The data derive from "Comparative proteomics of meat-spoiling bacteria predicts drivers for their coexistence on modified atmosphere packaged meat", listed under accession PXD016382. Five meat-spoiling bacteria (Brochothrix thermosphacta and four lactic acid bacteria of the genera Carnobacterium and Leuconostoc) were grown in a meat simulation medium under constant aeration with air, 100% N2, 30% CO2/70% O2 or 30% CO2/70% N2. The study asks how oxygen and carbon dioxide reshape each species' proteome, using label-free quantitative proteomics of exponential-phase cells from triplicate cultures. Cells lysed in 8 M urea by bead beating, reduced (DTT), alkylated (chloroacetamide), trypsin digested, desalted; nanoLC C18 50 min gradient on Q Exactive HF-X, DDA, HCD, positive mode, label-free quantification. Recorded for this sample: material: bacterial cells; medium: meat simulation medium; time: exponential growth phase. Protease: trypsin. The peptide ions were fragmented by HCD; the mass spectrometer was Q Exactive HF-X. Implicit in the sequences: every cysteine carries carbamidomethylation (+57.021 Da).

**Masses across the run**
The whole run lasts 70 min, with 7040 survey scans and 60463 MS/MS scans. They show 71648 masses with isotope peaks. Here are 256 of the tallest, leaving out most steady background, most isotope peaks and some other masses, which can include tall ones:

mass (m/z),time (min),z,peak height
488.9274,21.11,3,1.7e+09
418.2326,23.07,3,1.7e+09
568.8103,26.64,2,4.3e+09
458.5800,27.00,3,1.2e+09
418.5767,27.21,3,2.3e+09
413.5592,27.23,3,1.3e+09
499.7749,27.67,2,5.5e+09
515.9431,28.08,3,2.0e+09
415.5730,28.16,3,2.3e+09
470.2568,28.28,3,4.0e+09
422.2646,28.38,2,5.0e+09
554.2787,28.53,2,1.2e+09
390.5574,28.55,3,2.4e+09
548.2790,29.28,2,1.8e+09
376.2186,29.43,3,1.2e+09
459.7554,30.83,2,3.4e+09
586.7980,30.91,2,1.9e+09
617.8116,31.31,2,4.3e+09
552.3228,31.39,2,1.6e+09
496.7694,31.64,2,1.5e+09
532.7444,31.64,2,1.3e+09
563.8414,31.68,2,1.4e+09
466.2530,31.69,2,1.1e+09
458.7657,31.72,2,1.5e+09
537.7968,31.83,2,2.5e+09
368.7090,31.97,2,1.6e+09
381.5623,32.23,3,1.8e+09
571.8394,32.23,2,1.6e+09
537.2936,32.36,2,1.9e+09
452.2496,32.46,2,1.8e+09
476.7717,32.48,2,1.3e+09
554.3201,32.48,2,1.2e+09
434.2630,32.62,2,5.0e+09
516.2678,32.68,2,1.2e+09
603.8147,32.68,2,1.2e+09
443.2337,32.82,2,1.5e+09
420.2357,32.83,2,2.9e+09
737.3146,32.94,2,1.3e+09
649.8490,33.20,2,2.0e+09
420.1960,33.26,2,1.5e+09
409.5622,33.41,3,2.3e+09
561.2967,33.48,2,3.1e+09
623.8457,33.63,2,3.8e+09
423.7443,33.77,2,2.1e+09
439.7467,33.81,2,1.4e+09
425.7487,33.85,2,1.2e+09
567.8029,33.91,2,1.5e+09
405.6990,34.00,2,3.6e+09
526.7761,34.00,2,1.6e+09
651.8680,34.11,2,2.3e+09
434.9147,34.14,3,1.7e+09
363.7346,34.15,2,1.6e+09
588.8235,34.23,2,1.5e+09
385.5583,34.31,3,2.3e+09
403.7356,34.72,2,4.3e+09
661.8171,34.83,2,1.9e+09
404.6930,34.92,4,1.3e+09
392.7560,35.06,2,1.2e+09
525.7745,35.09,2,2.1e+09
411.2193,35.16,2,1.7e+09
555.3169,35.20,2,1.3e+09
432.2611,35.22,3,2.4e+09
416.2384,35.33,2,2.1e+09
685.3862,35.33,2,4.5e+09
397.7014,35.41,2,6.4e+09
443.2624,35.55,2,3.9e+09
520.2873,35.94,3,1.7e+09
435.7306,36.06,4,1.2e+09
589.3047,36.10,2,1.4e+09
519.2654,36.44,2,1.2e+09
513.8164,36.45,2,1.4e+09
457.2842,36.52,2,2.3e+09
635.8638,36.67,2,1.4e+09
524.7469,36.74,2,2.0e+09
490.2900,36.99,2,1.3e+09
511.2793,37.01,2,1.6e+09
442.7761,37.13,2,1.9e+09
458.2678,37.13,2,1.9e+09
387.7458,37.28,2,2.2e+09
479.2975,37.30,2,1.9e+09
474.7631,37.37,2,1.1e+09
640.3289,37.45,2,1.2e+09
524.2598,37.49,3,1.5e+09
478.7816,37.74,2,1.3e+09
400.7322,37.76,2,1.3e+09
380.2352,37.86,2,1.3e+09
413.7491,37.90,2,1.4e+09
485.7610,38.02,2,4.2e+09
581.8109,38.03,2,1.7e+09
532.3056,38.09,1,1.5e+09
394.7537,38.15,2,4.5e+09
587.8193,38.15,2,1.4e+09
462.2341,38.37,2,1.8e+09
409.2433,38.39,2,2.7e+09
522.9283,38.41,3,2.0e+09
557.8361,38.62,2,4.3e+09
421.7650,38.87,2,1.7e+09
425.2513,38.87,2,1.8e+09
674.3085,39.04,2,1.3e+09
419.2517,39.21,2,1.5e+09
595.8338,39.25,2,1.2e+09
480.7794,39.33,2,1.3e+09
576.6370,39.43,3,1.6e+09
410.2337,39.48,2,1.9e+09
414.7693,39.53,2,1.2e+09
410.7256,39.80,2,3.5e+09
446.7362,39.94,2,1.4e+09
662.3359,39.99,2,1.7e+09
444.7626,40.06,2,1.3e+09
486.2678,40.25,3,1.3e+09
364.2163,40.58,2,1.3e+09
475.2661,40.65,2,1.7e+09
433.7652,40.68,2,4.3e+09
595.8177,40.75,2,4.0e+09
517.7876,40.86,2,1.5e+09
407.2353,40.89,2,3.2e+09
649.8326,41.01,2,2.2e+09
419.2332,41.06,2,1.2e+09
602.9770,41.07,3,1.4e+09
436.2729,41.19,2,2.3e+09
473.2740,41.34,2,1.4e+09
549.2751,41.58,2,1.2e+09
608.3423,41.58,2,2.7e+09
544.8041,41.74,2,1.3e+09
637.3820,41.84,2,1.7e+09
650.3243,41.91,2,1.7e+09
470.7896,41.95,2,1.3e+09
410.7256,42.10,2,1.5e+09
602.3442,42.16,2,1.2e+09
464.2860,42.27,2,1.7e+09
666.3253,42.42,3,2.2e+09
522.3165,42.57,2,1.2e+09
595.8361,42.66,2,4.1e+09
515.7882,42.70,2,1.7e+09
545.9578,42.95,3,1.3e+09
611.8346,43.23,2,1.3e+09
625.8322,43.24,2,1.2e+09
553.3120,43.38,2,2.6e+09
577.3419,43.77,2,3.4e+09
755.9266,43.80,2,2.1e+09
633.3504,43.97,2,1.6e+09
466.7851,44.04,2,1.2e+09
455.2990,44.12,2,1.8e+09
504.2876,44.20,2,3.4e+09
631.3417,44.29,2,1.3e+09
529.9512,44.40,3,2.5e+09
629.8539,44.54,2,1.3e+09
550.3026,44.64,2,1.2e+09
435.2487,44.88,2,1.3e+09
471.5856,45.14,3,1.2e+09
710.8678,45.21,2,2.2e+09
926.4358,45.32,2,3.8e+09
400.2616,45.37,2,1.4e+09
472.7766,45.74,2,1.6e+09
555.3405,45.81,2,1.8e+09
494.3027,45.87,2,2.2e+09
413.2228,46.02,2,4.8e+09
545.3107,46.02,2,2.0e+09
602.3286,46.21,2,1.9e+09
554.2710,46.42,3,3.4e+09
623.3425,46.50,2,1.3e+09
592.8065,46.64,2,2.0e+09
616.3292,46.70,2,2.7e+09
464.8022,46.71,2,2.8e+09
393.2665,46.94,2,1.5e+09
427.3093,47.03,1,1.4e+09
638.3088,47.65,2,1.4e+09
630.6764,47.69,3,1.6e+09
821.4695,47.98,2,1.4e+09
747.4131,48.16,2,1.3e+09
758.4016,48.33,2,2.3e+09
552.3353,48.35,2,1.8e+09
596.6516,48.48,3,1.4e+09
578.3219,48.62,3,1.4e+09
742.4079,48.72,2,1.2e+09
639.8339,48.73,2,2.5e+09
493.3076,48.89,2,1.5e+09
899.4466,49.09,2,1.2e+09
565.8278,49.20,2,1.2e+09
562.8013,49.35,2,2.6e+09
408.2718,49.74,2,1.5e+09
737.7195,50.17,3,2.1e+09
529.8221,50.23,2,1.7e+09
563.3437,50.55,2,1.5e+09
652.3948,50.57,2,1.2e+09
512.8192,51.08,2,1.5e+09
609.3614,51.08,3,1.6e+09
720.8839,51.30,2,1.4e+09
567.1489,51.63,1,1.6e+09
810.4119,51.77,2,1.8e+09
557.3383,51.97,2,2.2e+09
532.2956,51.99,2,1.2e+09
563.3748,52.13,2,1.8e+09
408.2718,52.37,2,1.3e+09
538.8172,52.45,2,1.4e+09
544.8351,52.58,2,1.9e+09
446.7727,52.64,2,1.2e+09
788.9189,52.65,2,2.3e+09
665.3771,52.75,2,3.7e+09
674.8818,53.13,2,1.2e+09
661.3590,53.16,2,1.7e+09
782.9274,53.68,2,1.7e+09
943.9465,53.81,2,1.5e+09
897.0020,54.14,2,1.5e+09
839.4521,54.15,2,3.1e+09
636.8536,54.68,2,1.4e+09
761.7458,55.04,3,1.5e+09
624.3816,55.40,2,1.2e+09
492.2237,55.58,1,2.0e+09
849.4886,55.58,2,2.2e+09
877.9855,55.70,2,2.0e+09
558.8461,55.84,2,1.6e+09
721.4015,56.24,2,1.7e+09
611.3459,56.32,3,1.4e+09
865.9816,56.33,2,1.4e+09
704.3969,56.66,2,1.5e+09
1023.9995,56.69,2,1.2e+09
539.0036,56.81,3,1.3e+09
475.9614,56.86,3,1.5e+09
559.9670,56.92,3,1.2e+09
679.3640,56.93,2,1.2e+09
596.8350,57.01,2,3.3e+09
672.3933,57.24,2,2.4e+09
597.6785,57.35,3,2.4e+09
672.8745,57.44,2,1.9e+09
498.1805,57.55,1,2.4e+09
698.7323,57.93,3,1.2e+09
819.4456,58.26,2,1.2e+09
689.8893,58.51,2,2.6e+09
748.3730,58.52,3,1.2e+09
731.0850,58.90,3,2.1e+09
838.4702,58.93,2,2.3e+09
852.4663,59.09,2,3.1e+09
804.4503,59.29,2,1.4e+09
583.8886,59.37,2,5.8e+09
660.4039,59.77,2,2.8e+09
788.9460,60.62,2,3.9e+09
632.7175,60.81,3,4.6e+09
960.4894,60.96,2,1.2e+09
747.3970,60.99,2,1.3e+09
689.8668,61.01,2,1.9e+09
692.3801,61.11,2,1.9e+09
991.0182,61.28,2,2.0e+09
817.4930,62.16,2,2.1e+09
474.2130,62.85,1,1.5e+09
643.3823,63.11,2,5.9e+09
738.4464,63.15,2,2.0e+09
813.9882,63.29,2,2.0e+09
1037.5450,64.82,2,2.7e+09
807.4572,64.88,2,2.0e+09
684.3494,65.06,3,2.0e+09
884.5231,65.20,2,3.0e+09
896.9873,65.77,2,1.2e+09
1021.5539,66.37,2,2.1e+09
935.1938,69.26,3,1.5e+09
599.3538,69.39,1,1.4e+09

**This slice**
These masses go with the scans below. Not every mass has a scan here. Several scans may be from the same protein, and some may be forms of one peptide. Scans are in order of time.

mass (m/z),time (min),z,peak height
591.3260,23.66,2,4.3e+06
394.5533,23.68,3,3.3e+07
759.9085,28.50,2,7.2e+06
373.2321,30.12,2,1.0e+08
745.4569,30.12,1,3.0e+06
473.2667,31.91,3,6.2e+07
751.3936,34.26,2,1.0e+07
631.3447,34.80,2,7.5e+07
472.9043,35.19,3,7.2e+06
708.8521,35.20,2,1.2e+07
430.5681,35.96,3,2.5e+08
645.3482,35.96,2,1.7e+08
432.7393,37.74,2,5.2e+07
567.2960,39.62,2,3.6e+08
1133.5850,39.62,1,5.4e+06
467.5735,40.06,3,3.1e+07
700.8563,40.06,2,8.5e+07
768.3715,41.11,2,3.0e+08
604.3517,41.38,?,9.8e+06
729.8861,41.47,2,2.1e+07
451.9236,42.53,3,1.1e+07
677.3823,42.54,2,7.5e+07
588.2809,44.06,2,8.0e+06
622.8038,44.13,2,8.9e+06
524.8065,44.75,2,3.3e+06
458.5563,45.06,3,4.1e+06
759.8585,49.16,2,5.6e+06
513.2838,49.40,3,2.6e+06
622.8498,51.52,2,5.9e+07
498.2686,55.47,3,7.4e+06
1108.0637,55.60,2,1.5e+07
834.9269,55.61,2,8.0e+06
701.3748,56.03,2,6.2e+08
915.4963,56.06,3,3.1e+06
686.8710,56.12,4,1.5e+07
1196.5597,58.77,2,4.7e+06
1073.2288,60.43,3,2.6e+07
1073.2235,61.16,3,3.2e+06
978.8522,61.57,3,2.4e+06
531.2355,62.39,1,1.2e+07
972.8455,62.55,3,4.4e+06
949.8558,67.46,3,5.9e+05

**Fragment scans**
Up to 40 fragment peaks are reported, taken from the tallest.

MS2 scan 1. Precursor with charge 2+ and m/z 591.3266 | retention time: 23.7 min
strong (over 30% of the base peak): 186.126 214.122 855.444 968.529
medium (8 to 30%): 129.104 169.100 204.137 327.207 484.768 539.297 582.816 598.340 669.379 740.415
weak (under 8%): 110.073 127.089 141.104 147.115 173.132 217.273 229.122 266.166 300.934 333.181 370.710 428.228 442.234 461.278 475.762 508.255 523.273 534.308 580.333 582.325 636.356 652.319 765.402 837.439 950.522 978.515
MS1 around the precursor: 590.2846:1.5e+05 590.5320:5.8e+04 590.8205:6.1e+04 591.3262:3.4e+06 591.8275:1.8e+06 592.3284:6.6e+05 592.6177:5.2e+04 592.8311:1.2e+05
Explained peaks:
y1 +K: 147.115
y2 +G: 204.137
y3 +E: 333.181
y4 +K: 461.278
y5 +H: 598.340
y6 +A: 669.379
y7 +A: 740.415
y7²⁺: 370.710
y8 +D: 855.444
y8²⁺: 428.228
y9 +I: 968.529
y9²⁺: 484.768
y10²⁺ +V: 534.308
b2 +NV: 214.122
b3 +I: 327.207
b4 +D: 442.234
b9: 978.515
y1-H2O: 129.104
y5-H2O: 580.333
y8-H2O: 837.439
y9-H2O: 950.522
y9-H2O²⁺: 475.762
a2: 186.126
parent-H2O²⁺: 582.325
parent-NH3²⁺: 582.816
ID internal: 229.122
HK internal: 266.166
Imm-H: 110.073
Best hit: NVIDAAHKEGK
Match confidence: 0.99
Alternatives: -
Source protein: Phosphoenolpyruvate-protein phosphotransferase (ptsI, A0A2X0QXN3)

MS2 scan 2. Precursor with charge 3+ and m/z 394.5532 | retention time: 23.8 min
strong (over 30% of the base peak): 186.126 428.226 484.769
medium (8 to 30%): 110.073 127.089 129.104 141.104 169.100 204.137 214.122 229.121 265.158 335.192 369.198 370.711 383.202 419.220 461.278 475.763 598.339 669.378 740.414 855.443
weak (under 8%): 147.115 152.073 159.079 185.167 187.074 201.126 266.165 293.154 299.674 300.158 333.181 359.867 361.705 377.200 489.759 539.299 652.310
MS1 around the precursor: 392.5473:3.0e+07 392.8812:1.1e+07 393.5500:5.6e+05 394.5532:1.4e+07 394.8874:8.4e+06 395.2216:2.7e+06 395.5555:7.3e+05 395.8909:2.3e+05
Same neutral mass as scan 1, in a different charge state and at about the same time. The peaks in common include scan 1's y4, y5, y6, y7, y7²⁺, y8, y8²⁺ and y9²⁺.
Explained peaks:
y1 +K: 147.115
y2 +G: 204.137
y3 +E: 333.181
y4 +K: 461.278
y5 +H: 598.339
y5²⁺: 299.674
y6 +A: 669.378
y6²⁺: 335.192
y7 +A: 740.414
y7²⁺: 370.711
y8 +D: 855.443
y8²⁺: 428.226
y9²⁺ +I: 484.769
b2 +NV: 214.122
b9²⁺: 489.759
y1-H2O: 129.104
y7-H2O²⁺: 361.705
y8-H2O²⁺: 419.220
y9-H2O²⁺: 475.763
a2: 186.126
DA-CO internal: 159.079
DA internal: 187.074
ID-CO internal: 201.126
ID internal: 229.121
HK internal: 266.165
IDA internal: 300.158
Imm-H: 110.073
Best hit: NVIDAAHKEGK
Match confidence: 0.99
Alternatives: -
Source protein: Phosphoenolpyruvate-protein phosphotransferase (ptsI, A0A2X0QXN3)

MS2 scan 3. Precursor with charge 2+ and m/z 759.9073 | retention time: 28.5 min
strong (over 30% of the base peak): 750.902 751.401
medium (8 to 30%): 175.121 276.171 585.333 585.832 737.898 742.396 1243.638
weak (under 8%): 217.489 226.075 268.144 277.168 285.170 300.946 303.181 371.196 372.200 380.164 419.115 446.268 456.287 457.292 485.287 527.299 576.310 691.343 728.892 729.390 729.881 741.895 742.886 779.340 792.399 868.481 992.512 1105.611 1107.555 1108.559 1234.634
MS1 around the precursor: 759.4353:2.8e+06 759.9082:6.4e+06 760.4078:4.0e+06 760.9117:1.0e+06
Explained peaks:
y1 +R: 175.121
y2 +T: 276.171
y6: 691.343
y7 +T: 792.399
y9 +TV: 992.512
y10 +I: 1105.611
y11 +E: 1234.634
b2 +QR: 285.170
b4 +EI: 527.299
b11: 1243.638
b2-NH3: 268.144
parent-H2O²⁺: 750.902
parent-NH3²⁺: 751.401
Best hit: QREITVTGTQETR
Match confidence: 0.99
Alternatives: -
Source protein: DNA-directed RNA polymerase subunit beta' (rpoC, P77839)

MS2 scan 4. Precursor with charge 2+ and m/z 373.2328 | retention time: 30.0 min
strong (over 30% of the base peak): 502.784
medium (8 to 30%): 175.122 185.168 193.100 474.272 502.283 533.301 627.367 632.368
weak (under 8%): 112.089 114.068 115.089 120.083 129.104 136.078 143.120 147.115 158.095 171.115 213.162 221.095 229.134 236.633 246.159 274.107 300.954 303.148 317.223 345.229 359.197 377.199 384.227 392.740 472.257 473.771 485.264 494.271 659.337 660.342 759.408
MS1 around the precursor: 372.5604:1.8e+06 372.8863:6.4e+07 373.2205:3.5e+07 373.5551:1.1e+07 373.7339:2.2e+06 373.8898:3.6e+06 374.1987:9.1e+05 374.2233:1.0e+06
Explained peaks:
y1 +K: 147.115
y3 +GI: 317.223
y5 +SE: 533.301
y6 +V: 632.368
b2 +LV: 213.162
y1-H2O: 129.104
a2: 185.168
SEG internal: 274.107
Best hit: LVSEGIK
Match confidence: 0.95
Alternatives: -
Source protein: Phosphoenolpyruvate-protein phosphotransferase (ptsI, A0A2X0QXN3)

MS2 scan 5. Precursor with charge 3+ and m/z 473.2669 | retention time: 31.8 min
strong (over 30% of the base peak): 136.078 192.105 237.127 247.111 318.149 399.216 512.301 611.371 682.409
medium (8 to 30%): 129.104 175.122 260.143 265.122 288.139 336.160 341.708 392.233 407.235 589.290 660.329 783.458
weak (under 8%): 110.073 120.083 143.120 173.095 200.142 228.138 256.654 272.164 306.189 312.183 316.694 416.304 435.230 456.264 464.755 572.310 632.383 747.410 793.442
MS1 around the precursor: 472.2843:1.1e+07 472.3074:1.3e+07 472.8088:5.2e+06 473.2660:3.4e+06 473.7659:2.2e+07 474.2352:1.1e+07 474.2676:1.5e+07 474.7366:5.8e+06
Explained peaks:
y1 +R: 175.122
y3 +IK: 416.304
y5 +SE: 632.383
y5²⁺: 316.694
y6 +D: 747.410
b5: 572.310
y3-NH3²⁺: 200.142
Best hit: KNITDVDSEIKR
Match confidence: 0.90
Alternatives: -
Source protein: Phosphoenolpyruvate-protein phosphotransferase (ptsI, A0A2X0QXN3)

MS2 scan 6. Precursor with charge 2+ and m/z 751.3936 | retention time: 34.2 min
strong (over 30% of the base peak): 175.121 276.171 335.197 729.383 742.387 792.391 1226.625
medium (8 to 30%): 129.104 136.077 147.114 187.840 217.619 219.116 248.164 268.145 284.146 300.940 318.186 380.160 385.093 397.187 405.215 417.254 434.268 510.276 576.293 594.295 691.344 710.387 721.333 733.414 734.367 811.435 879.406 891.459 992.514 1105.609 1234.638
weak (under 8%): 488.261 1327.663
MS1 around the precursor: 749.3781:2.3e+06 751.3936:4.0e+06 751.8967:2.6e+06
Compared with scan 3, this peptide measures about 17.03 Da lighter. Shared peaks include scan 3's y1, y2, y6, y7, y9, y10 and y11. Moved by the same mass: that scan's b2 to 268.145, b4 to 510.276, b11 to 1226.625.
Explained peaks:
y1 +R: 175.121
y2 +T: 276.171
y3 +E: 405.215
y6 +GTQ: 691.344
y7 +T: 792.391
y8 +V: 891.459
y9 +T: 992.514
y10 +I: 1105.609
y11 +E: 1234.638
b2 +[Gln->pyro-Glu]-QR: 268.145
b3 +E: 397.187
b4 +I: 510.276
b6 +TV: 710.387
b7 +T: 811.435
b11: 1226.625
b12 +T: 1327.663
b3-NH3: 380.160
b5-NH3: 594.295
parent-H2O²⁺: 742.387
Best hit: [Gln->pyro-Glu]-QREITVTGTQETR
Match confidence: 0.99
Alternatives: -
Source protein: DNA-directed RNA polymerase subunit beta' (rpoC, P77839)

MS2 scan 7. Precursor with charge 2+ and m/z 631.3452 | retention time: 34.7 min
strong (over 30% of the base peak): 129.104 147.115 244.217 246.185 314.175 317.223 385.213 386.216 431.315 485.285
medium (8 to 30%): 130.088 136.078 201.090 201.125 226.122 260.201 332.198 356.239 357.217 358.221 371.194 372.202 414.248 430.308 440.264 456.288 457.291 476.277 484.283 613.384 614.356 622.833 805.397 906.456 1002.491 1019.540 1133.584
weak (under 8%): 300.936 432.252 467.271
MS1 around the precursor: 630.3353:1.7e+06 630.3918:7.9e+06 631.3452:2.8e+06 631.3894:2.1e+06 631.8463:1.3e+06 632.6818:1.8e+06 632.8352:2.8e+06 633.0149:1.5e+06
Explained peaks:
y1 +K: 147.115
y2 +I: 260.201
y4 +SE: 476.277
y7 +DVD: 805.397
y8 +T: 906.456
y9 +I: 1019.540
y10 +N: 1133.584
b9: 1002.491
y1-H2O: 129.104
y1-NH3: 130.088
b2-NH3: 226.122
parent-NH3²⁺: 622.833
Best hit: KNITDVDSEIK
Match confidence: 0.99
Alternatives: -
Source protein: Phosphoenolpyruvate-protein phosphotransferase (ptsI, A0A2X0QXN3)

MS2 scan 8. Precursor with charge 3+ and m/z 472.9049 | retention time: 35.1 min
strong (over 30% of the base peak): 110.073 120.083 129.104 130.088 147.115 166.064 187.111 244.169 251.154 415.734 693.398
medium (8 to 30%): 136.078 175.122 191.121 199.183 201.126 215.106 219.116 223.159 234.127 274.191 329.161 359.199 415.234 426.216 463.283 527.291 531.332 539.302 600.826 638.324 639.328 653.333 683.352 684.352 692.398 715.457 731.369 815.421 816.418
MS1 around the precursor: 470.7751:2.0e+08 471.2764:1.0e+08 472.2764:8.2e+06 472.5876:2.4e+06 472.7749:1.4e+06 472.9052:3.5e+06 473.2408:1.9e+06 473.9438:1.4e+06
Explained peaks:
y1 +K: 147.115
y2 +P: 244.169
y3 +D: 359.199
y7: 731.369
b3 +RGD: 329.161
b4 +P: 426.216
b5 +L: 539.302
y1-H2O: 129.104
y1-NH3: 130.088
Best hit: RGDPLM[Oxidation]DGSIDPK
Match confidence: 0.99
Alternatives: -
Source protein: DNA-directed RNA polymerase subunit beta' (rpoC, P77839)

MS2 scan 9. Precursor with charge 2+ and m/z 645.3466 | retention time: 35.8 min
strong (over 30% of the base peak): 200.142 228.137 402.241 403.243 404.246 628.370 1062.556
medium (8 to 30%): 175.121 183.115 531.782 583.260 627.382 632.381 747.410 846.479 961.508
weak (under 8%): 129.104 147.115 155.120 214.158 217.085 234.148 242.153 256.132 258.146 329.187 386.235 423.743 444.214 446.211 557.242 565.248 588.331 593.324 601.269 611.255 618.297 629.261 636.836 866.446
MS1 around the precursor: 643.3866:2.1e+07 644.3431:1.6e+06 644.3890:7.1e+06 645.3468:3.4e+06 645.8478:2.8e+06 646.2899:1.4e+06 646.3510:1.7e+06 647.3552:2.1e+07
Against scan 5, the neutral mass is about 128.10 Da lighter. Shared peaks include scan 5's y1, y5 and y6. Shifted by that mass: that scan's b5 to 444.214 (b4 here).
Explained peaks:
y1 +R: 175.121
y5: 632.381
y6 +D: 747.410
y7 +V: 846.479
y7²⁺: 423.743
y8 +D: 961.508
y9 +T: 1062.556
y9²⁺: 531.782
b2 +NI: 228.137
b3 +T: 329.187
b4 +D: 444.214
a2: 200.142
parent-NH3²⁺: 636.836
TD internal: 217.085
Best hit: NITDVDSEIKR
Match confidence: 0.99
Alternatives: -
Source protein: Phosphoenolpyruvate-protein phosphotransferase (ptsI, A0A2X0QXN3)

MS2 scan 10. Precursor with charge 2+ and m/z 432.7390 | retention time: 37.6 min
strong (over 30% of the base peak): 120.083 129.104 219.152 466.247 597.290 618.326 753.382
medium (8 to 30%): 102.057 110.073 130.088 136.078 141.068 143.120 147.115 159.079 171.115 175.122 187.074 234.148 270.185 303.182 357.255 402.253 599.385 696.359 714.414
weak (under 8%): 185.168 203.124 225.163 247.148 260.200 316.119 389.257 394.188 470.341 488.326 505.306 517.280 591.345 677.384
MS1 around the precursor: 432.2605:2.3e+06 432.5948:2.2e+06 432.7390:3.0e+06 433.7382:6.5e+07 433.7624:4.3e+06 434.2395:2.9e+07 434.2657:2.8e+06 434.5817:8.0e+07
Explained peaks:
y1 +R: 175.122
y4 +IGG: 402.253
y5 +D: 517.280
y6 +T: 618.326
b2 +FV: 247.148
a2: 219.152
Imm-F: 120.083
Best hit: FVTDIGGR
Match confidence: 0.75
Alternatives: another sequence or form, probability 0.25
Source protein: Phosphoenolpyruvate-protein phosphotransferase (ptsI, A0A2X0QXN3), if the peptide is right

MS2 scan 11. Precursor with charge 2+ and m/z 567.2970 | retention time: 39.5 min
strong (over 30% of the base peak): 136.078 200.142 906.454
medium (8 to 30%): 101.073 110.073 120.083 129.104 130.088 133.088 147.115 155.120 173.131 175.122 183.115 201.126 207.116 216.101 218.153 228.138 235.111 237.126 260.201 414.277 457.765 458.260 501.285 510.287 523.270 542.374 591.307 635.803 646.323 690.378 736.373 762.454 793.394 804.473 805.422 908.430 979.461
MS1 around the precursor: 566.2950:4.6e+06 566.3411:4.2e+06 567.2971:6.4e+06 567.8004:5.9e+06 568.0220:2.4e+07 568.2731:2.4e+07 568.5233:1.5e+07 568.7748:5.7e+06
Compared with scan 7, the neutral mass is about 128.10 Da lighter. Recurring here: that scan's y1, y2 and y8.
Explained peaks:
y1 +K: 147.115
y2 +I: 260.201
y5 +DSE: 591.307
y6 +V: 690.378
y8 +TD: 906.454
b2 +NI: 228.138
y1-H2O: 129.104
y1-NH3: 130.088
a2: 200.142
Best hit: NITDVDSEIK
Match confidence: 0.99
Alternatives: -
Source protein: Phosphoenolpyruvate-protein phosphotransferase (ptsI, A0A2X0QXN3)

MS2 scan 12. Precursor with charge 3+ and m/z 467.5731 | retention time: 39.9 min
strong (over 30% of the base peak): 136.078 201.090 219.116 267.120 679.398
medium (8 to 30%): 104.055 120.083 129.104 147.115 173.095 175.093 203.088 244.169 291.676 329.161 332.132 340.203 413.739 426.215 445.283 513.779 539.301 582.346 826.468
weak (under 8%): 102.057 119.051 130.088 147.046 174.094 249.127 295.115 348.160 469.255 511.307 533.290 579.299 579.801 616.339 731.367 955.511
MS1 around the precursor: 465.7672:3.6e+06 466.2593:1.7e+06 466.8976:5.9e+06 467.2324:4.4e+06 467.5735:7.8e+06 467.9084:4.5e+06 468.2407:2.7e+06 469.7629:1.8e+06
Compared with scan 8, the neutral mass is about 16.00 Da lighter. Recurring here: scan 8's b3, b4, b5, y1, y2 and y7.
Explained peaks:
y1 +K: 147.115
y2 +P: 244.169
y6: 616.339
y7 +D: 731.367
b3 +RGD: 329.161
b4 +P: 426.215
b5 +L: 539.301
y1-H2O: 129.104
y1-NH3: 130.088
a5: 511.307
Imm-M: 104.055
Best hit: RGDPLMDGSIDPK
Match confidence: 0.99
Alternatives: -
Source protein: DNA-directed RNA polymerase subunit beta' (rpoC, P77839)

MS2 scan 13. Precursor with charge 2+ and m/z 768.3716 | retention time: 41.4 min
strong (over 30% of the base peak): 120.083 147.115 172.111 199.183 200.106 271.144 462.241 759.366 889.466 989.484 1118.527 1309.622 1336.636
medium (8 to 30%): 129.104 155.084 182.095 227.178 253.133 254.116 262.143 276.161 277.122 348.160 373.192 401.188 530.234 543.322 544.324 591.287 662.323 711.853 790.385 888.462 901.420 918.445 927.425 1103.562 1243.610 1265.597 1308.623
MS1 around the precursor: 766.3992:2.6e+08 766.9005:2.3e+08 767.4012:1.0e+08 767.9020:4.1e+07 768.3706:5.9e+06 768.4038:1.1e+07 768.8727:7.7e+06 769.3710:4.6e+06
Explained peaks:
y1 +K: 147.115
y2 +E: 276.161
y3 +W: 462.241
y4 +E: 591.287
y5 +A: 662.323
y6 +Q: 790.385
y7 +Q: 918.445
y8 +A: 989.484
y9 +E: 1118.527
y10 +F: 1265.597
y11 +A: 1336.636
b2 +QA: 200.106
b3 +A: 271.144
y1-H2O: 129.104
y7-NH3: 901.420
b2-H2O: 182.095
b3-H2O: 253.133
b3-NH3: 254.116
b4-NH3: 401.188
b5-NH3: 530.234
a2: 172.111
parent-H2O²⁺: 759.366
FE internal: 277.122
AFE internal: 348.160
Imm-F: 120.083
Best hit: QAAFEAQQAEWEK
Match confidence: 0.99
Alternatives: -
Source protein: Phosphoenolpyruvate-protein phosphotransferase (ptsI, A0A2X0QXN3)

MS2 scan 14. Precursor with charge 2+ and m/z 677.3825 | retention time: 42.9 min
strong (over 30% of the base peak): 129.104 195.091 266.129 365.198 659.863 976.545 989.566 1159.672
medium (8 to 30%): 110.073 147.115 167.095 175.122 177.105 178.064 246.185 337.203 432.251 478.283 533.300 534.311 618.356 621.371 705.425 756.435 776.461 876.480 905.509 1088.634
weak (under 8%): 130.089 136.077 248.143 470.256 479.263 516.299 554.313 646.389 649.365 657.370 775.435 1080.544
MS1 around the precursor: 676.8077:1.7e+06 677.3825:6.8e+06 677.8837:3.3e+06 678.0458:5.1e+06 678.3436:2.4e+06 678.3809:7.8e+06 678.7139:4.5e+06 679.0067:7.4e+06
Explained peaks:
y1 +K: 147.115
y2 +V: 246.185
y4 +GE: 432.251
y5 +T: 533.300
y6 +L: 646.389
y7 +E: 775.435
y8 +T: 876.480
y9 +I: 989.566
y10 +V: 1088.634
y11 +A: 1159.672
b2 +GH: 195.091
b3 +A: 266.129
b4 +V: 365.198
b5 +I: 478.283
y1-H2O: 129.104
y1-NH3: 130.089
a2: 167.095
a4: 337.203
Imm-H: 110.073
Best hit: GHAVITELTGEVK
Match confidence: 0.99
Alternatives: -
Source protein: DNA-directed RNA polymerase subunit beta' (rpoC, P77839)

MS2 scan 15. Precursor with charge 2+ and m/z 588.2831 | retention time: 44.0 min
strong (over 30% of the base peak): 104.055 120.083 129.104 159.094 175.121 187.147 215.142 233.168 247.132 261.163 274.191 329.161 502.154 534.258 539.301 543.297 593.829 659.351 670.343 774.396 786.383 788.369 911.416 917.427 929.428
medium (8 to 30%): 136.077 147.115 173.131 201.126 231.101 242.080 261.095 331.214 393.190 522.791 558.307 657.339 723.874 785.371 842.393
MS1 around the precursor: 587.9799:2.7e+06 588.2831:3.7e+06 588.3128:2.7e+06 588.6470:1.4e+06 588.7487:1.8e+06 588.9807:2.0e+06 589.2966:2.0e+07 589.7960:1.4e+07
Explained peaks:
y2 +ID: 247.132
b3 +RGD: 329.161
b5 +PL: 539.301
b6 +M: 670.343
b7 +D: 785.371
b7²⁺: 393.190
b8 +G: 842.393
b9 +S: 929.428
b9-H2O: 911.416
Imm-M: 104.055
Best hit: RGDPLMDGSID
Match confidence: 0.99
Alternatives: -
Source protein: DNA-directed RNA polymerase subunit beta' (rpoC, P77839)

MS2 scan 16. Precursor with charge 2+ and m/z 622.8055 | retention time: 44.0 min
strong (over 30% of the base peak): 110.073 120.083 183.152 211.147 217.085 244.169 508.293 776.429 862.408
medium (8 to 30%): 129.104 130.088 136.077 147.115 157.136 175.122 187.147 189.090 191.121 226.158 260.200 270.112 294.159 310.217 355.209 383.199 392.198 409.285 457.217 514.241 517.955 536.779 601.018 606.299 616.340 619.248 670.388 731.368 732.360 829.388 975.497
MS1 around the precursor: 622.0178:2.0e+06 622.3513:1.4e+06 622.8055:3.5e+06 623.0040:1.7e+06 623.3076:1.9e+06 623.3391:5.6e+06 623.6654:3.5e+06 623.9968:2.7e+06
Relative to scan 12, the neutral mass is about 156.10 Da lighter. The peaks in common include scan 12's y1, y2, y6 and y7. Moved by the same mass: scan 12's b4 to 270.112 (b3 here), b5 to 383.199 (b4 here).
Explained peaks:
y1 +K: 147.115
y2 +P: 244.169
y6: 616.340
y7 +D: 731.368
y8 +M: 862.408
y9 +L: 975.497
y10²⁺ +P: 536.779
b3 +GDP: 270.112
b4 +L: 383.199
b5 +M: 514.241
y1-H2O: 129.104
y1-NH3: 130.088
y2-H2O: 226.158
DPLM internal: 457.217
Best hit: GDPLMDGSIDPK
Match confidence: 0.99
Alternatives: -
Source protein: DNA-directed RNA polymerase subunit beta' (rpoC, P77839)

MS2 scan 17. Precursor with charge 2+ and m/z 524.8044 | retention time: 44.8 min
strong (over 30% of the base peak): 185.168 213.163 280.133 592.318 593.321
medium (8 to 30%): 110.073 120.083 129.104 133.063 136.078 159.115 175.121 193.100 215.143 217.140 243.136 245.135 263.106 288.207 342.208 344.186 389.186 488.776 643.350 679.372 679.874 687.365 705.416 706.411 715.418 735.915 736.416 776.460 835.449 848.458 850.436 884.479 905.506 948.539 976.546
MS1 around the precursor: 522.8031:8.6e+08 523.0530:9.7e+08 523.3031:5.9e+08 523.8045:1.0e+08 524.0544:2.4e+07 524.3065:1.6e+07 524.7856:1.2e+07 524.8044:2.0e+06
Explained peaks:
y6: 715.418
b8-H2O: 884.479
a2: 193.100
Imm-Y: 136.078
Best hit: GYINLINNK
Match confidence: 0.45
Alternatives: another sequence or form, probability 0.55
Source protein: GntR family transcriptional regulator (yydK, A0A1D2KKU4), if the peptide is right

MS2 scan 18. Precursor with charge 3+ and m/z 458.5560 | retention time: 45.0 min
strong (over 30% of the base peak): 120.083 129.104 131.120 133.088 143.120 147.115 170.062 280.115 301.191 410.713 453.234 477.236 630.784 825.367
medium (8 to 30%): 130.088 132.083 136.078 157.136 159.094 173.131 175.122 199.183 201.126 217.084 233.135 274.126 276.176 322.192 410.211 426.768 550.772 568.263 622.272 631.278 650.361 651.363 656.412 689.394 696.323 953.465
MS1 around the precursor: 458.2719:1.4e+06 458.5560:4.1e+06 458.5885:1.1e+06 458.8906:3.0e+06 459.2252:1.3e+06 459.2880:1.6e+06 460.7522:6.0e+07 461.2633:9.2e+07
Explained peaks:
y1 +R: 175.122
y2 +F: 322.192
y3 +M: 453.234
y4 +D: 568.263
y5 +Q: 696.323
y6 +E: 825.367
y7 +K: 953.465
y7²⁺: 477.236
y8²⁺ +F: 550.772
y9²⁺ +C: 630.784
b2 +LC: 274.126
y9-NH3²⁺: 622.272
Imm-F: 120.083
Best hit: LCFKEQDMFR
Match confidence: 0.99
Alternatives: -
Source protein: Phosphoenolpyruvate-protein phosphotransferase (ptsI, A0A2X0QXN3)

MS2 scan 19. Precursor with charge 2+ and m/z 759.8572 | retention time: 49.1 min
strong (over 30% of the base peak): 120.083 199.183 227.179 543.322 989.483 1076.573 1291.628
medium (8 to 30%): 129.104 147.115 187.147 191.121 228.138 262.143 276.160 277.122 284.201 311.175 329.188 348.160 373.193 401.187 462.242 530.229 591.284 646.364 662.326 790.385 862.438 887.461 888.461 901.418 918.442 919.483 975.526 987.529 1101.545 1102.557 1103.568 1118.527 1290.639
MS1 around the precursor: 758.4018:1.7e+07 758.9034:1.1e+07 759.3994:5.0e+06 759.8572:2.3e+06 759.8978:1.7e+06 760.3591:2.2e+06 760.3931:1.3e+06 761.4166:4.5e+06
Relative to scan 13, the neutral mass is about 17.03 Da lighter. Recurring here: scan 13's y2, y3, y4, y5, y6, y7, y8 and y9.
Explained peaks:
y1 +K: 147.115
y2 +E: 276.160
y3 +W: 462.242
y4 +E: 591.284
y5 +A: 662.326
y6 +Q: 790.385
y7 +Q: 918.442
y8 +A: 989.483
y9 +E: 1118.527
b4: 401.187
b5 +E: 530.229
y1-H2O: 129.104
y7-NH3: 901.418
a4: 373.193
AFE internal: 348.160
Imm-F: 120.083
Best hit: [Gln->pyro-Glu]-QAAFEAQQAEWEK
Match confidence: 0.99
Alternatives: -
Source protein: Phosphoenolpyruvate-protein phosphotransferase (ptsI, A0A2X0QXN3)
Probable second peptide in the scan: LNTITITDAETAVR, charge 2, m/z 759.43; its peaks: b2 228.138, b3 329.188, b5 543.322, y6 646.364, y8 862.438, y9 975.526, y10 1076.573

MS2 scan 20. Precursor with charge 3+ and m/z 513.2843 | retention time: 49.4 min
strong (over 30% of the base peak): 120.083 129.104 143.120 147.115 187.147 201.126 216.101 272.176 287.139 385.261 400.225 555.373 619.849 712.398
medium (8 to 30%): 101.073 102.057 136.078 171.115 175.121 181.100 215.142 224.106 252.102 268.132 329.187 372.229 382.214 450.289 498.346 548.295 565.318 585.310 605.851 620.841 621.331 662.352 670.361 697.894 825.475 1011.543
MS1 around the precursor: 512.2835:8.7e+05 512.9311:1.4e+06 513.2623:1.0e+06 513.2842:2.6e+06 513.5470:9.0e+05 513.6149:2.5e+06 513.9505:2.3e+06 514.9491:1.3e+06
Explained peaks: no ion series assigned
Best hit: unidentified

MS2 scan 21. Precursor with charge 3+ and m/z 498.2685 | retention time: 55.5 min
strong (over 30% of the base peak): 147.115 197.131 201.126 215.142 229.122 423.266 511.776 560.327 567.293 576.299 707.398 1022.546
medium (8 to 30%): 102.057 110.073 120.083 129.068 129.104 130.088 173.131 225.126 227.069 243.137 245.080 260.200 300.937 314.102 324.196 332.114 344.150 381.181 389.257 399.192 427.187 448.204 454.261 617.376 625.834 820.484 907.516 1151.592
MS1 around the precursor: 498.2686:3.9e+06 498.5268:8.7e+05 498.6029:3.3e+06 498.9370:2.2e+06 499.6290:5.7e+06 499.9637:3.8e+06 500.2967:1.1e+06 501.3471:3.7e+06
Explained peaks:
y1 +K: 147.115
y2 +L: 260.200
y3 +Y: 423.266
y4 +H: 560.327
y5 +F: 707.398
y6 +I: 820.484
y7 +S: 907.516
y7²⁺: 454.261
y8 +D: 1022.546
y8²⁺: 511.776
y9 +E: 1151.592
y9²⁺: 576.299
y10²⁺ +V: 625.834
b2 +EI: 243.137
y1-H2O: 129.104
y1-NH3: 130.088
y9-H2O²⁺: 567.293
b2-H2O: 225.126
b3-H2O: 324.196
a1: 102.057
a2: 215.142
SI-CO internal: 173.131
SI internal: 201.126
ED-H2O internal: 227.069
VE internal: 229.122
ED internal: 245.080
EDS-H2O internal: 314.102
EDS internal: 332.114
VED internal: 344.150
FHY internal: 448.204
Imm-H: 110.073
Imm-F: 120.083
Best hit: EIVEDSIFHYLK
Match confidence: 0.99
Alternatives: -
Source protein: GntR family transcriptional regulator (yydK, A0A1D2KKU4)

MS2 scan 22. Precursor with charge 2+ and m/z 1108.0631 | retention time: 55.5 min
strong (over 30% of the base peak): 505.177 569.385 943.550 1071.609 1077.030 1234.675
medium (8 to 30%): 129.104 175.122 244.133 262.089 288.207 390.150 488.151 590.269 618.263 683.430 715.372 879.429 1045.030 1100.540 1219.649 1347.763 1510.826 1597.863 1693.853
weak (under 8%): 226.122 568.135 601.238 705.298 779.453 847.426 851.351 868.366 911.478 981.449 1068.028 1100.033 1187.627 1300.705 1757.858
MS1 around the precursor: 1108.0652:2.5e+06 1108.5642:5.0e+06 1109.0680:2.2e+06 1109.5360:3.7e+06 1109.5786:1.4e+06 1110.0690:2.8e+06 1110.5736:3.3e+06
Explained peaks:
y1 +R: 175.122
y2 +L: 288.207
y5 +PAI: 569.385
y6 +N: 683.430
y8 +PY: 943.550
y9 +Q: 1071.609
y10 +Y: 1234.675
y11 +L: 1347.763
y12 +Y: 1510.826
y13 +S: 1597.863
b2 +M[Oxidation]N: 262.089
b3 +Q: 390.150
b4 +D: 505.177
b5 +I: 618.263
b6 +S: 705.298
b7 +Y: 868.366
b8 +L: 981.449
b4-NH3: 488.151
b5-NH3: 601.238
a5: 590.269
QP internal: 226.122
Best hit: M[Oxidation]NQDISYLYQPYNPAILR
Match confidence: 0.99
Alternatives: -
Source protein: Phosphoenolpyruvate-protein phosphotransferase (ptsI, A0A2X0QXN3)

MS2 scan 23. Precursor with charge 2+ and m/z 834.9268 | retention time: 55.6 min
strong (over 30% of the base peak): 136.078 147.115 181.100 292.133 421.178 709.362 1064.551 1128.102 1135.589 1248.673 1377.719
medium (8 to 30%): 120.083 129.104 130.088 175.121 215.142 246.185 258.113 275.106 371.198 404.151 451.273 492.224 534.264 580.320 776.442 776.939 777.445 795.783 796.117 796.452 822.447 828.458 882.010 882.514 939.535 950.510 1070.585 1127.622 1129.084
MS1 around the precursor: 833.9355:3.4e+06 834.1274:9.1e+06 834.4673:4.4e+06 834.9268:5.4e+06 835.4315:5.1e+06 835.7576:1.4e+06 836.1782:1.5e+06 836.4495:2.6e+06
Explained peaks:
y1 +R: 175.121
y3 +YI: 451.273
y4 +E: 580.320
y5 +E: 709.362
y6 +I: 822.447
y7 +Q: 950.510
y8 +N: 1064.551
y9 +A: 1135.589
y10 +I: 1248.673
y11 +E: 1377.719
b2 +YQ: 292.133
b3 +E: 421.178
b4 +I: 534.264
b2-NH3: 275.106
b3-NH3: 404.151
QE internal: 258.113
QEI internal: 371.198
Imm-Y: 136.078
Best hit: YQEIANQIEEYIR
Match confidence: 0.99
Alternatives: -
Source protein: GntR family transcriptional regulator (yydK, A0A1D2KKU4)

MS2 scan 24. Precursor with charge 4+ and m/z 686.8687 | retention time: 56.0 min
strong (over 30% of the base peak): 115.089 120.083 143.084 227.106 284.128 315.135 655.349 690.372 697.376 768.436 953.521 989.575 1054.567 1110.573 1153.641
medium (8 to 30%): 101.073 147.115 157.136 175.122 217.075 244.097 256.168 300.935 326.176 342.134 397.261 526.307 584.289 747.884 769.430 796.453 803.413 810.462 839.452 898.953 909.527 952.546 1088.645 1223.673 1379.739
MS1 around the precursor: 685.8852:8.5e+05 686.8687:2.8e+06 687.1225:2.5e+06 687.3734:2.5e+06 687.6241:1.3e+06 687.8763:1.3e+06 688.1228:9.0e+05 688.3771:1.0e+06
Explained peaks:
y1 +K: 147.115
y3 +HI: 397.261
y4 +E: 526.307
y5 +E: 655.349
y6 +I: 768.436
y8 +GQ: 953.521
y9 +T: 1054.567
y10 +V: 1153.641
y12 +PE: 1379.739
y12²⁺: 690.372
y13²⁺ +D: 747.884
b2 +AA: 143.084
b3 +I: 256.168
b8: 839.452
b9 +L: 952.546
a2: 115.089
PE internal: 227.106
QD internal: 244.097
AQD internal: 315.135
PEV internal: 326.176
DPE internal: 342.134
Imm-Q: 101.073
Imm-F: 120.083
Best hit: AAIFDAHLLVAQDPEVTGQIEEHIK
Match confidence: 0.90
Alternatives: -
Source protein: Phosphoenolpyruvate-protein phosphotransferase (ptsI, A0A2X0QXN3)

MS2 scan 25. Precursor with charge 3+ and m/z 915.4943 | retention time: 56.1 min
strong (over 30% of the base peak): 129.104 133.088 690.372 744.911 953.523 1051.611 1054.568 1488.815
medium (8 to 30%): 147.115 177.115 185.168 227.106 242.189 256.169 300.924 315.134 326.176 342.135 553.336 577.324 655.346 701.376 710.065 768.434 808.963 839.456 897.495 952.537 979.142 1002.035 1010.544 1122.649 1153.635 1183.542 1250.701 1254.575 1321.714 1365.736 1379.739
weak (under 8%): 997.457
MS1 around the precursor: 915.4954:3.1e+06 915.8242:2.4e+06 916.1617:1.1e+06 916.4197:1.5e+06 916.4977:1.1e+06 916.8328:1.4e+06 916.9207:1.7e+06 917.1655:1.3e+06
Same neutral mass as scan 24, in a different charge state and at about the same time. The peaks in common include that scan's y1, y5, y6, y8, y9, y10, y12 and y12²⁺.
Explained peaks:
y1 +K: 147.115
y5: 655.346
y6 +I: 768.434
y8 +GQ: 953.523
y9 +T: 1054.568
y10 +V: 1153.635
y10²⁺: 577.324
y12 +PE: 1379.739
y12²⁺: 690.372
b3 +AAI: 256.169
b8: 839.456
b9 +L: 952.537
b10 +V: 1051.611
b11 +A: 1122.649
b12 +Q: 1250.701
b13 +D: 1365.736
y1-H2O: 129.104
y2-H2O: 242.189
PE internal: 227.106
AQD internal: 315.134
PEV internal: 326.176
DPE internal: 342.135
Best hit: AAIFDAHLLVAQDPEVTGQIEEHIK
Match confidence: 0.99
Alternatives: -
Source protein: Phosphoenolpyruvate-protein phosphotransferase (ptsI, A0A2X0QXN3)

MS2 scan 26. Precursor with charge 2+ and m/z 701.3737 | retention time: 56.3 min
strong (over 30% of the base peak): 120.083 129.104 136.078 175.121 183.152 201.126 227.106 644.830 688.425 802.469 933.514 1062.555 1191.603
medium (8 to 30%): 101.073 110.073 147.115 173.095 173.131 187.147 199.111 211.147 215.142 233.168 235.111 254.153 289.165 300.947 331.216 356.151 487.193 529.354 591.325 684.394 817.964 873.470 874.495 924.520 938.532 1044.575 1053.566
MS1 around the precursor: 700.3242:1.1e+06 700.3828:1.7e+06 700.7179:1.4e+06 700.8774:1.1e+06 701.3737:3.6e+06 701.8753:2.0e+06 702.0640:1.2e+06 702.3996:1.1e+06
Explained peaks:
y1 +R: 175.121
y3 +GV: 331.216
y6 +PFL: 688.425
y7 +N: 802.469
y8 +M: 933.514
y9 +E: 1062.555
y10 +E: 1191.603
y11²⁺ +P: 644.830
b2 +LP: 211.147
a2: 183.152
PE-CO internal: 199.111
PE internal: 227.106
PEE internal: 356.151
PEEM internal: 487.193
Imm-F: 120.083
Best hit: LPEEMNPFLGVR
Match confidence: 0.99
Alternatives: -
Source protein: Phosphoenolpyruvate-protein phosphotransferase (ptsI, A0A2X0QXN3)

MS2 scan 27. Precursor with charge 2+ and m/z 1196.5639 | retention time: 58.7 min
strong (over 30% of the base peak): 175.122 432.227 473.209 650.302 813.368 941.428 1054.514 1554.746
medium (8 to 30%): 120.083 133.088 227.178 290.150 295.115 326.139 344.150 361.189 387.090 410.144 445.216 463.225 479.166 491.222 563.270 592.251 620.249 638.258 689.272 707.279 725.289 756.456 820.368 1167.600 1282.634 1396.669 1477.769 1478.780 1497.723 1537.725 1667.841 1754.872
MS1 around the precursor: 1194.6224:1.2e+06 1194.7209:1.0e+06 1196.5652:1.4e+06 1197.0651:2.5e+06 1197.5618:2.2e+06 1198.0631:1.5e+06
Explained peaks:
y1 +R: 175.122
y2 +D: 290.150
y3 +A: 361.189
y4 +A: 432.227
y5 +M: 563.270
y6 +S: 650.302
y7 +Y: 813.368
y8 +Q: 941.428
y9 +I: 1054.514
y10 +L: 1167.600
y11 +D: 1282.634
y12 +N: 1396.669
y13 +T: 1497.723
y14 +G: 1554.746
y15 +I: 1667.841
y16 +S: 1754.872
b3 +EVD: 344.150
b4 +F: 491.222
b5 +M[Oxidation]: 638.258
b6 +S: 725.289
y14-NH3: 1537.725
b3-H2O: 326.139
b4-H2O: 473.209
b5-H2O: 620.249
b6-H2O: 707.279
b7-H2O: 820.368
a4: 463.225
LI internal: 227.178
FM[Oxidation] internal: 295.115
DFM[Oxidation] internal: 410.144
Imm-F: 120.083
Best hit: EVDFM[Oxidation]SIGTNDLIQYSMAADR
Match confidence: 0.99
Alternatives: -
Source protein: Phosphoenolpyruvate-protein phosphotransferase (ptsI, A0A2X0QXN3)

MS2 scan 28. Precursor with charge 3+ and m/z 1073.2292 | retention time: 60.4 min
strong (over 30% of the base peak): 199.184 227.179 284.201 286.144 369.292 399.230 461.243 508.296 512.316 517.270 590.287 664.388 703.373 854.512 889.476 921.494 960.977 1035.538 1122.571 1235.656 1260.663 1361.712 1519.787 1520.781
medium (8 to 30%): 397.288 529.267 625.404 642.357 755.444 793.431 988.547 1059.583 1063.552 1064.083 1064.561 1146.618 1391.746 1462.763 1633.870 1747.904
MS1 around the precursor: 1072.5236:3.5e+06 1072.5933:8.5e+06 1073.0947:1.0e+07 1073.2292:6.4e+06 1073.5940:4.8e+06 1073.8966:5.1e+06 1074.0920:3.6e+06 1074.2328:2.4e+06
Explained peaks:
y4: 508.296
y6 +GV: 664.388
y7 +E: 793.431
y9 +GA: 921.494
y10 +N: 1035.538
y11 +S: 1122.571
y12 +I: 1235.656
y14 +GV: 1391.746
y15 +E: 1520.781
y19²⁺: 960.977
b5: 529.267
b6 +L: 642.357
b7 +L: 755.444
b8 +V: 854.512
LVA internal: 284.201
EGV internal: 286.144
LLVA internal: 397.288
EGVI internal: 399.230
Best hit: DGKEVLLVANIGSPGDMEGVISNGAEGVGLYR picked at isotope +1
Match confidence: 0.85
Alternatives: another sequence or form, probability 0.15
Source protein: Phosphoenolpyruvate-protein phosphotransferase (ptsI, A0A2X0QXN3)

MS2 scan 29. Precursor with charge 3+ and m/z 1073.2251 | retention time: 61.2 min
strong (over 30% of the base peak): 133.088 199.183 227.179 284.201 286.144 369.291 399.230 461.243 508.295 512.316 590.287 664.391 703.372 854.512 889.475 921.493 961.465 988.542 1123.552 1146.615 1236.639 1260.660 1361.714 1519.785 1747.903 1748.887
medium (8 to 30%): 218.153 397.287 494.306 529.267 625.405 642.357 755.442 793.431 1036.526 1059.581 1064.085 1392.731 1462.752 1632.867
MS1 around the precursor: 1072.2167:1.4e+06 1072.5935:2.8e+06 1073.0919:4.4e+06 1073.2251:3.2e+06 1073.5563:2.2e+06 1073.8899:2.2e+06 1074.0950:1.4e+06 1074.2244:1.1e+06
Explained peaks:
y4: 508.295
y6 +GV: 664.391
y7 +E: 793.431
y9 +GA: 921.493
y10 +N[Deamidated]: 1036.526
y11 +S: 1123.552
y12 +I: 1236.639
y14 +GV: 1392.731
y19²⁺: 961.465
b5: 529.267
b6 +L: 642.357
b7 +L: 755.442
b8 +V: 854.512
LVA internal: 284.201
EGV internal: 286.144
LLVA internal: 397.287
EGVI internal: 399.230
Best hit: DGKEVLLVANIGSPGDMEGVISN[Deamidated]GAEGVGLYR
Match confidence: 0.90
Alternatives: -
Source protein: Phosphoenolpyruvate-protein phosphotransferase (ptsI, A0A2X0QXN3)

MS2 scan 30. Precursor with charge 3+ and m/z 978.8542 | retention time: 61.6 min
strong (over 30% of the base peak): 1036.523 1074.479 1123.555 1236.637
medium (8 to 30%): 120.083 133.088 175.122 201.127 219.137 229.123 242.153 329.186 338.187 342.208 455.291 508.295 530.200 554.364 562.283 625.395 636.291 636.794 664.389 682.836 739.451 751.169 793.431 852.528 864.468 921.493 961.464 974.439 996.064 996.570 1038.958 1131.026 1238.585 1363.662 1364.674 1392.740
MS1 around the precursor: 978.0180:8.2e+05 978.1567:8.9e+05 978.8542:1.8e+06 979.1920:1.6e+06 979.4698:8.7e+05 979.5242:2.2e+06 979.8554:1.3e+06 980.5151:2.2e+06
Explained peaks:
y1 +R: 175.122
y2 +Y: 338.187
y4 +GL: 508.295
y6 +GV: 664.389
y7 +E: 793.431
y8 +A: 864.468
y9 +G: 921.493
y10 +N[Deamidated]: 1036.523
y11 +S: 1123.555
y11²⁺: 562.283
y12 +I: 1236.637
y14 +GV: 1392.740
b2 +EV: 229.123
b3 +L: 342.208
b4 +L: 455.291
b5 +V: 554.364
b6 +A: 625.395
b7 +N: 739.451
b8 +I: 852.528
a2: 201.127
Best hit: EVLLVANIGSPGDM[Oxidation]EGVISN[Deamidated]GAEGVGLYR picked at isotope +1
Match confidence: 0.90
Alternatives: -
Source protein: Phosphoenolpyruvate-protein phosphotransferase (ptsI, A0A2X0QXN3)

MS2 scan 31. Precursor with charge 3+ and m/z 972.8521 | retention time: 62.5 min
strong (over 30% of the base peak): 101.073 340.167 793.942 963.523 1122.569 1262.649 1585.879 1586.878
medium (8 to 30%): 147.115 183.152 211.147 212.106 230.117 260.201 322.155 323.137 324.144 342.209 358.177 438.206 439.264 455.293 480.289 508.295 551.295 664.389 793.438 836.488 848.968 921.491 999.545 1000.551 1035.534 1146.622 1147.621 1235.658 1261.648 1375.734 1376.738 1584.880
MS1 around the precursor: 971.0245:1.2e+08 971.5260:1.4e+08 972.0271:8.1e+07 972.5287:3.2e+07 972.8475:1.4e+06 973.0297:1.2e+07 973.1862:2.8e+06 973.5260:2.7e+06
Compared with scan 29, this peptide measures about 301.12 Da lighter. Shared peaks include that scan's y4, y6, y7 and y9.
Explained peaks:
y4: 508.295
y6 +GV: 664.389
y7 +E: 793.438
y9 +GA: 921.491
y10 +N: 1035.534
y11 +S: 1122.569
y12 +I: 1235.658
b3 +EVL: 342.209
b4 +L: 455.293
Best hit: EVLLVANIGSPGDMEGVISNGAEGVGLYR
Match confidence: 0.90
Alternatives: -
Source protein: Phosphoenolpyruvate-protein phosphotransferase (ptsI, A0A2X0QXN3)

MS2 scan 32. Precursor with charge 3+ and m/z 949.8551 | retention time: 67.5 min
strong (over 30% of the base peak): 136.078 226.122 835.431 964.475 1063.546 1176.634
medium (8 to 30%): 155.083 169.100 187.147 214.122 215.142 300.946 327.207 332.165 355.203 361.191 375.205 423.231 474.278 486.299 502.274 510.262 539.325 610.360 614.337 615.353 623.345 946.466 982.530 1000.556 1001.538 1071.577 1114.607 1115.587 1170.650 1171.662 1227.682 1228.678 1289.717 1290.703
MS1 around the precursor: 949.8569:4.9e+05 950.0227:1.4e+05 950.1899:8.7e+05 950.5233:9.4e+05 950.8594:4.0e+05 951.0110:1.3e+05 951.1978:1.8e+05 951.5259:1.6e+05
Explained peaks:
y3 +FEK: 423.231
y4 +S: 510.262
y5 +L: 623.345
y7 +PD: 835.431
y8 +E: 964.475
y9 +V: 1063.546
y10 +L: 1176.634
y11 +L: 1289.717
b2 +TL: 215.142
b5 +TGI: 486.299
b12: 1071.577
b13 +V: 1170.650
b14 +G: 1227.682
y8-H2O: 946.466
y19-H2O²⁺: 1000.556
b4-H2O: 355.203
b6-H2O: 539.325
b7-H2O: 610.360
b11-H2O: 982.530
a2: 187.147
GP internal: 155.083
PA internal: 169.100
GPA internal: 226.122
PAY internal: 332.165
Imm-Y: 136.078
b13 M+1: 1171.662
b14 M+1: 1228.678
Best hit: TLTGIAASDGIAVGPAYLLVEPDLSFEK
Match confidence: 0.90
Alternatives: -
Source protein: Phosphoenolpyruvate-protein phosphotransferase (ptsI, A0A2X0QXN3)

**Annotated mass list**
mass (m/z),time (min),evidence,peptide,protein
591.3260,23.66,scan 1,NVIDAAHKEGK,ptsI
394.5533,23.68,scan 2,NVIDAAHKEGK,ptsI
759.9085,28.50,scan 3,QREITVTGTQETR,rpoC
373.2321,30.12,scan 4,LVSEGIK,ptsI
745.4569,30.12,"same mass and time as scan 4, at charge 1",LVSEGIK,ptsI
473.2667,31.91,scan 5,KNITDVDSEIKR,ptsI
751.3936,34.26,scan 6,[Gln->pyro-Glu]-QREITVTGTQETR,rpoC
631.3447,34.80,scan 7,KNITDVDSEIK,ptsI
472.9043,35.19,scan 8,RGDPLM[Oxidation]DGSIDPK,rpoC
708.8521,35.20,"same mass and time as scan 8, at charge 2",RGDPLM[Oxidation]DGSIDPK,rpoC
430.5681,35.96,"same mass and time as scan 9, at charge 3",NITDVDSEIKR,ptsI
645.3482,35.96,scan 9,NITDVDSEIKR,ptsI
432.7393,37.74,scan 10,FVTDIGGR (uncertain),"ptsI, if the peptide is right"
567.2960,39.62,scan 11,NITDVDSEIK,ptsI
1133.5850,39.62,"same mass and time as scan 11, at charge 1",NITDVDSEIK,ptsI
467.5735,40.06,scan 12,RGDPLMDGSIDPK,rpoC
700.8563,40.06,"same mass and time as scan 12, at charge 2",RGDPLMDGSIDPK,rpoC
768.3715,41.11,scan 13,QAAFEAQQAEWEK,ptsI
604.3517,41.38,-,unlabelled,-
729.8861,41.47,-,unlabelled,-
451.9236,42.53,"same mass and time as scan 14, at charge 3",GHAVITELTGEVK,rpoC
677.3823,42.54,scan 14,GHAVITELTGEVK,rpoC
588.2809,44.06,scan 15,RGDPLMDGSID,rpoC
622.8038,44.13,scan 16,GDPLMDGSIDPK,rpoC
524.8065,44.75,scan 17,GYINLINNK (only a guess),"yydK, if the peptide is right"
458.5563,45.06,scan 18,LCFKEQDMFR,ptsI
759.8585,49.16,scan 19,[Gln->pyro-Glu]-QAAFEAQQAEWEK,ptsI
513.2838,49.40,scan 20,unlabelled,-
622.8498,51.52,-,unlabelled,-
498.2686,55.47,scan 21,EIVEDSIFHYLK,yydK
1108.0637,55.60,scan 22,M[Oxidation]NQDISYLYQPYNPAILR,ptsI
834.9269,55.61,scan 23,YQEIANQIEEYIR,yydK
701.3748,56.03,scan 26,LPEEMNPFLGVR,ptsI
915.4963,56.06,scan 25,AAIFDAHLLVAQDPEVTGQIEEHIK,ptsI
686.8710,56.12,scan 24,AAIFDAHLLVAQDPEVTGQIEEHIK,ptsI
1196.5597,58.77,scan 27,EVDFM[Oxidation]SIGTNDLIQYSMAADR,ptsI
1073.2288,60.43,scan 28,DGKEVLLVANIGSPGDMEGVISNGAEGVGLYR picked at isotope +1,ptsI
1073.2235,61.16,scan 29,DGKEVLLVANIGSPGDMEGVISN[Deamidated]GAEGVGLYR,ptsI
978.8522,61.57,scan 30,EVLLVANIGSPGDM[Oxidation]EGVISN[Deamidated]GAEGVGLYR picked at isotope +1,ptsI
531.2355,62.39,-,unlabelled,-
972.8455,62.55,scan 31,EVLLVANIGSPGDMEGVISNGAEGVGLYR,ptsI
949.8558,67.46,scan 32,TLTGIAASDGIAVGPAYLLVEPDLSFEK,ptsI

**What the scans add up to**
- Scans 1, 2, 4, 5, 7, 9, 11, 13, 18, 19, 22, 24, 25, 26, 27, 28, 29, 30, 31 and 32: 15 peptides of Phosphoenolpyruvate-protein phosphotransferase (ptsI, A0A2X0QXN3). These scans cover residues 5-44, 72-96, 244-256, 266-297, 349-360, 364-373, 415-421, 447-485 and 489-499 of its 572 residues. Scan 10 may belong here too.
- Scans 3, 6, 8, 12, 14, 15 and 16: 5 peptides of DNA-directed RNA polymerase subunit beta' (rpoC, P77839). These scans cover residues 967-979, 988-1000 and 1020-1032 of its 1053 residues.
- Scans 21 and 23: 2 peptides of GntR family transcriptional regulator (yydK, A0A1D2KKU4). These scans cover residues 4-16 and 152-163 of its 236 residues. Scan 17 may belong here too.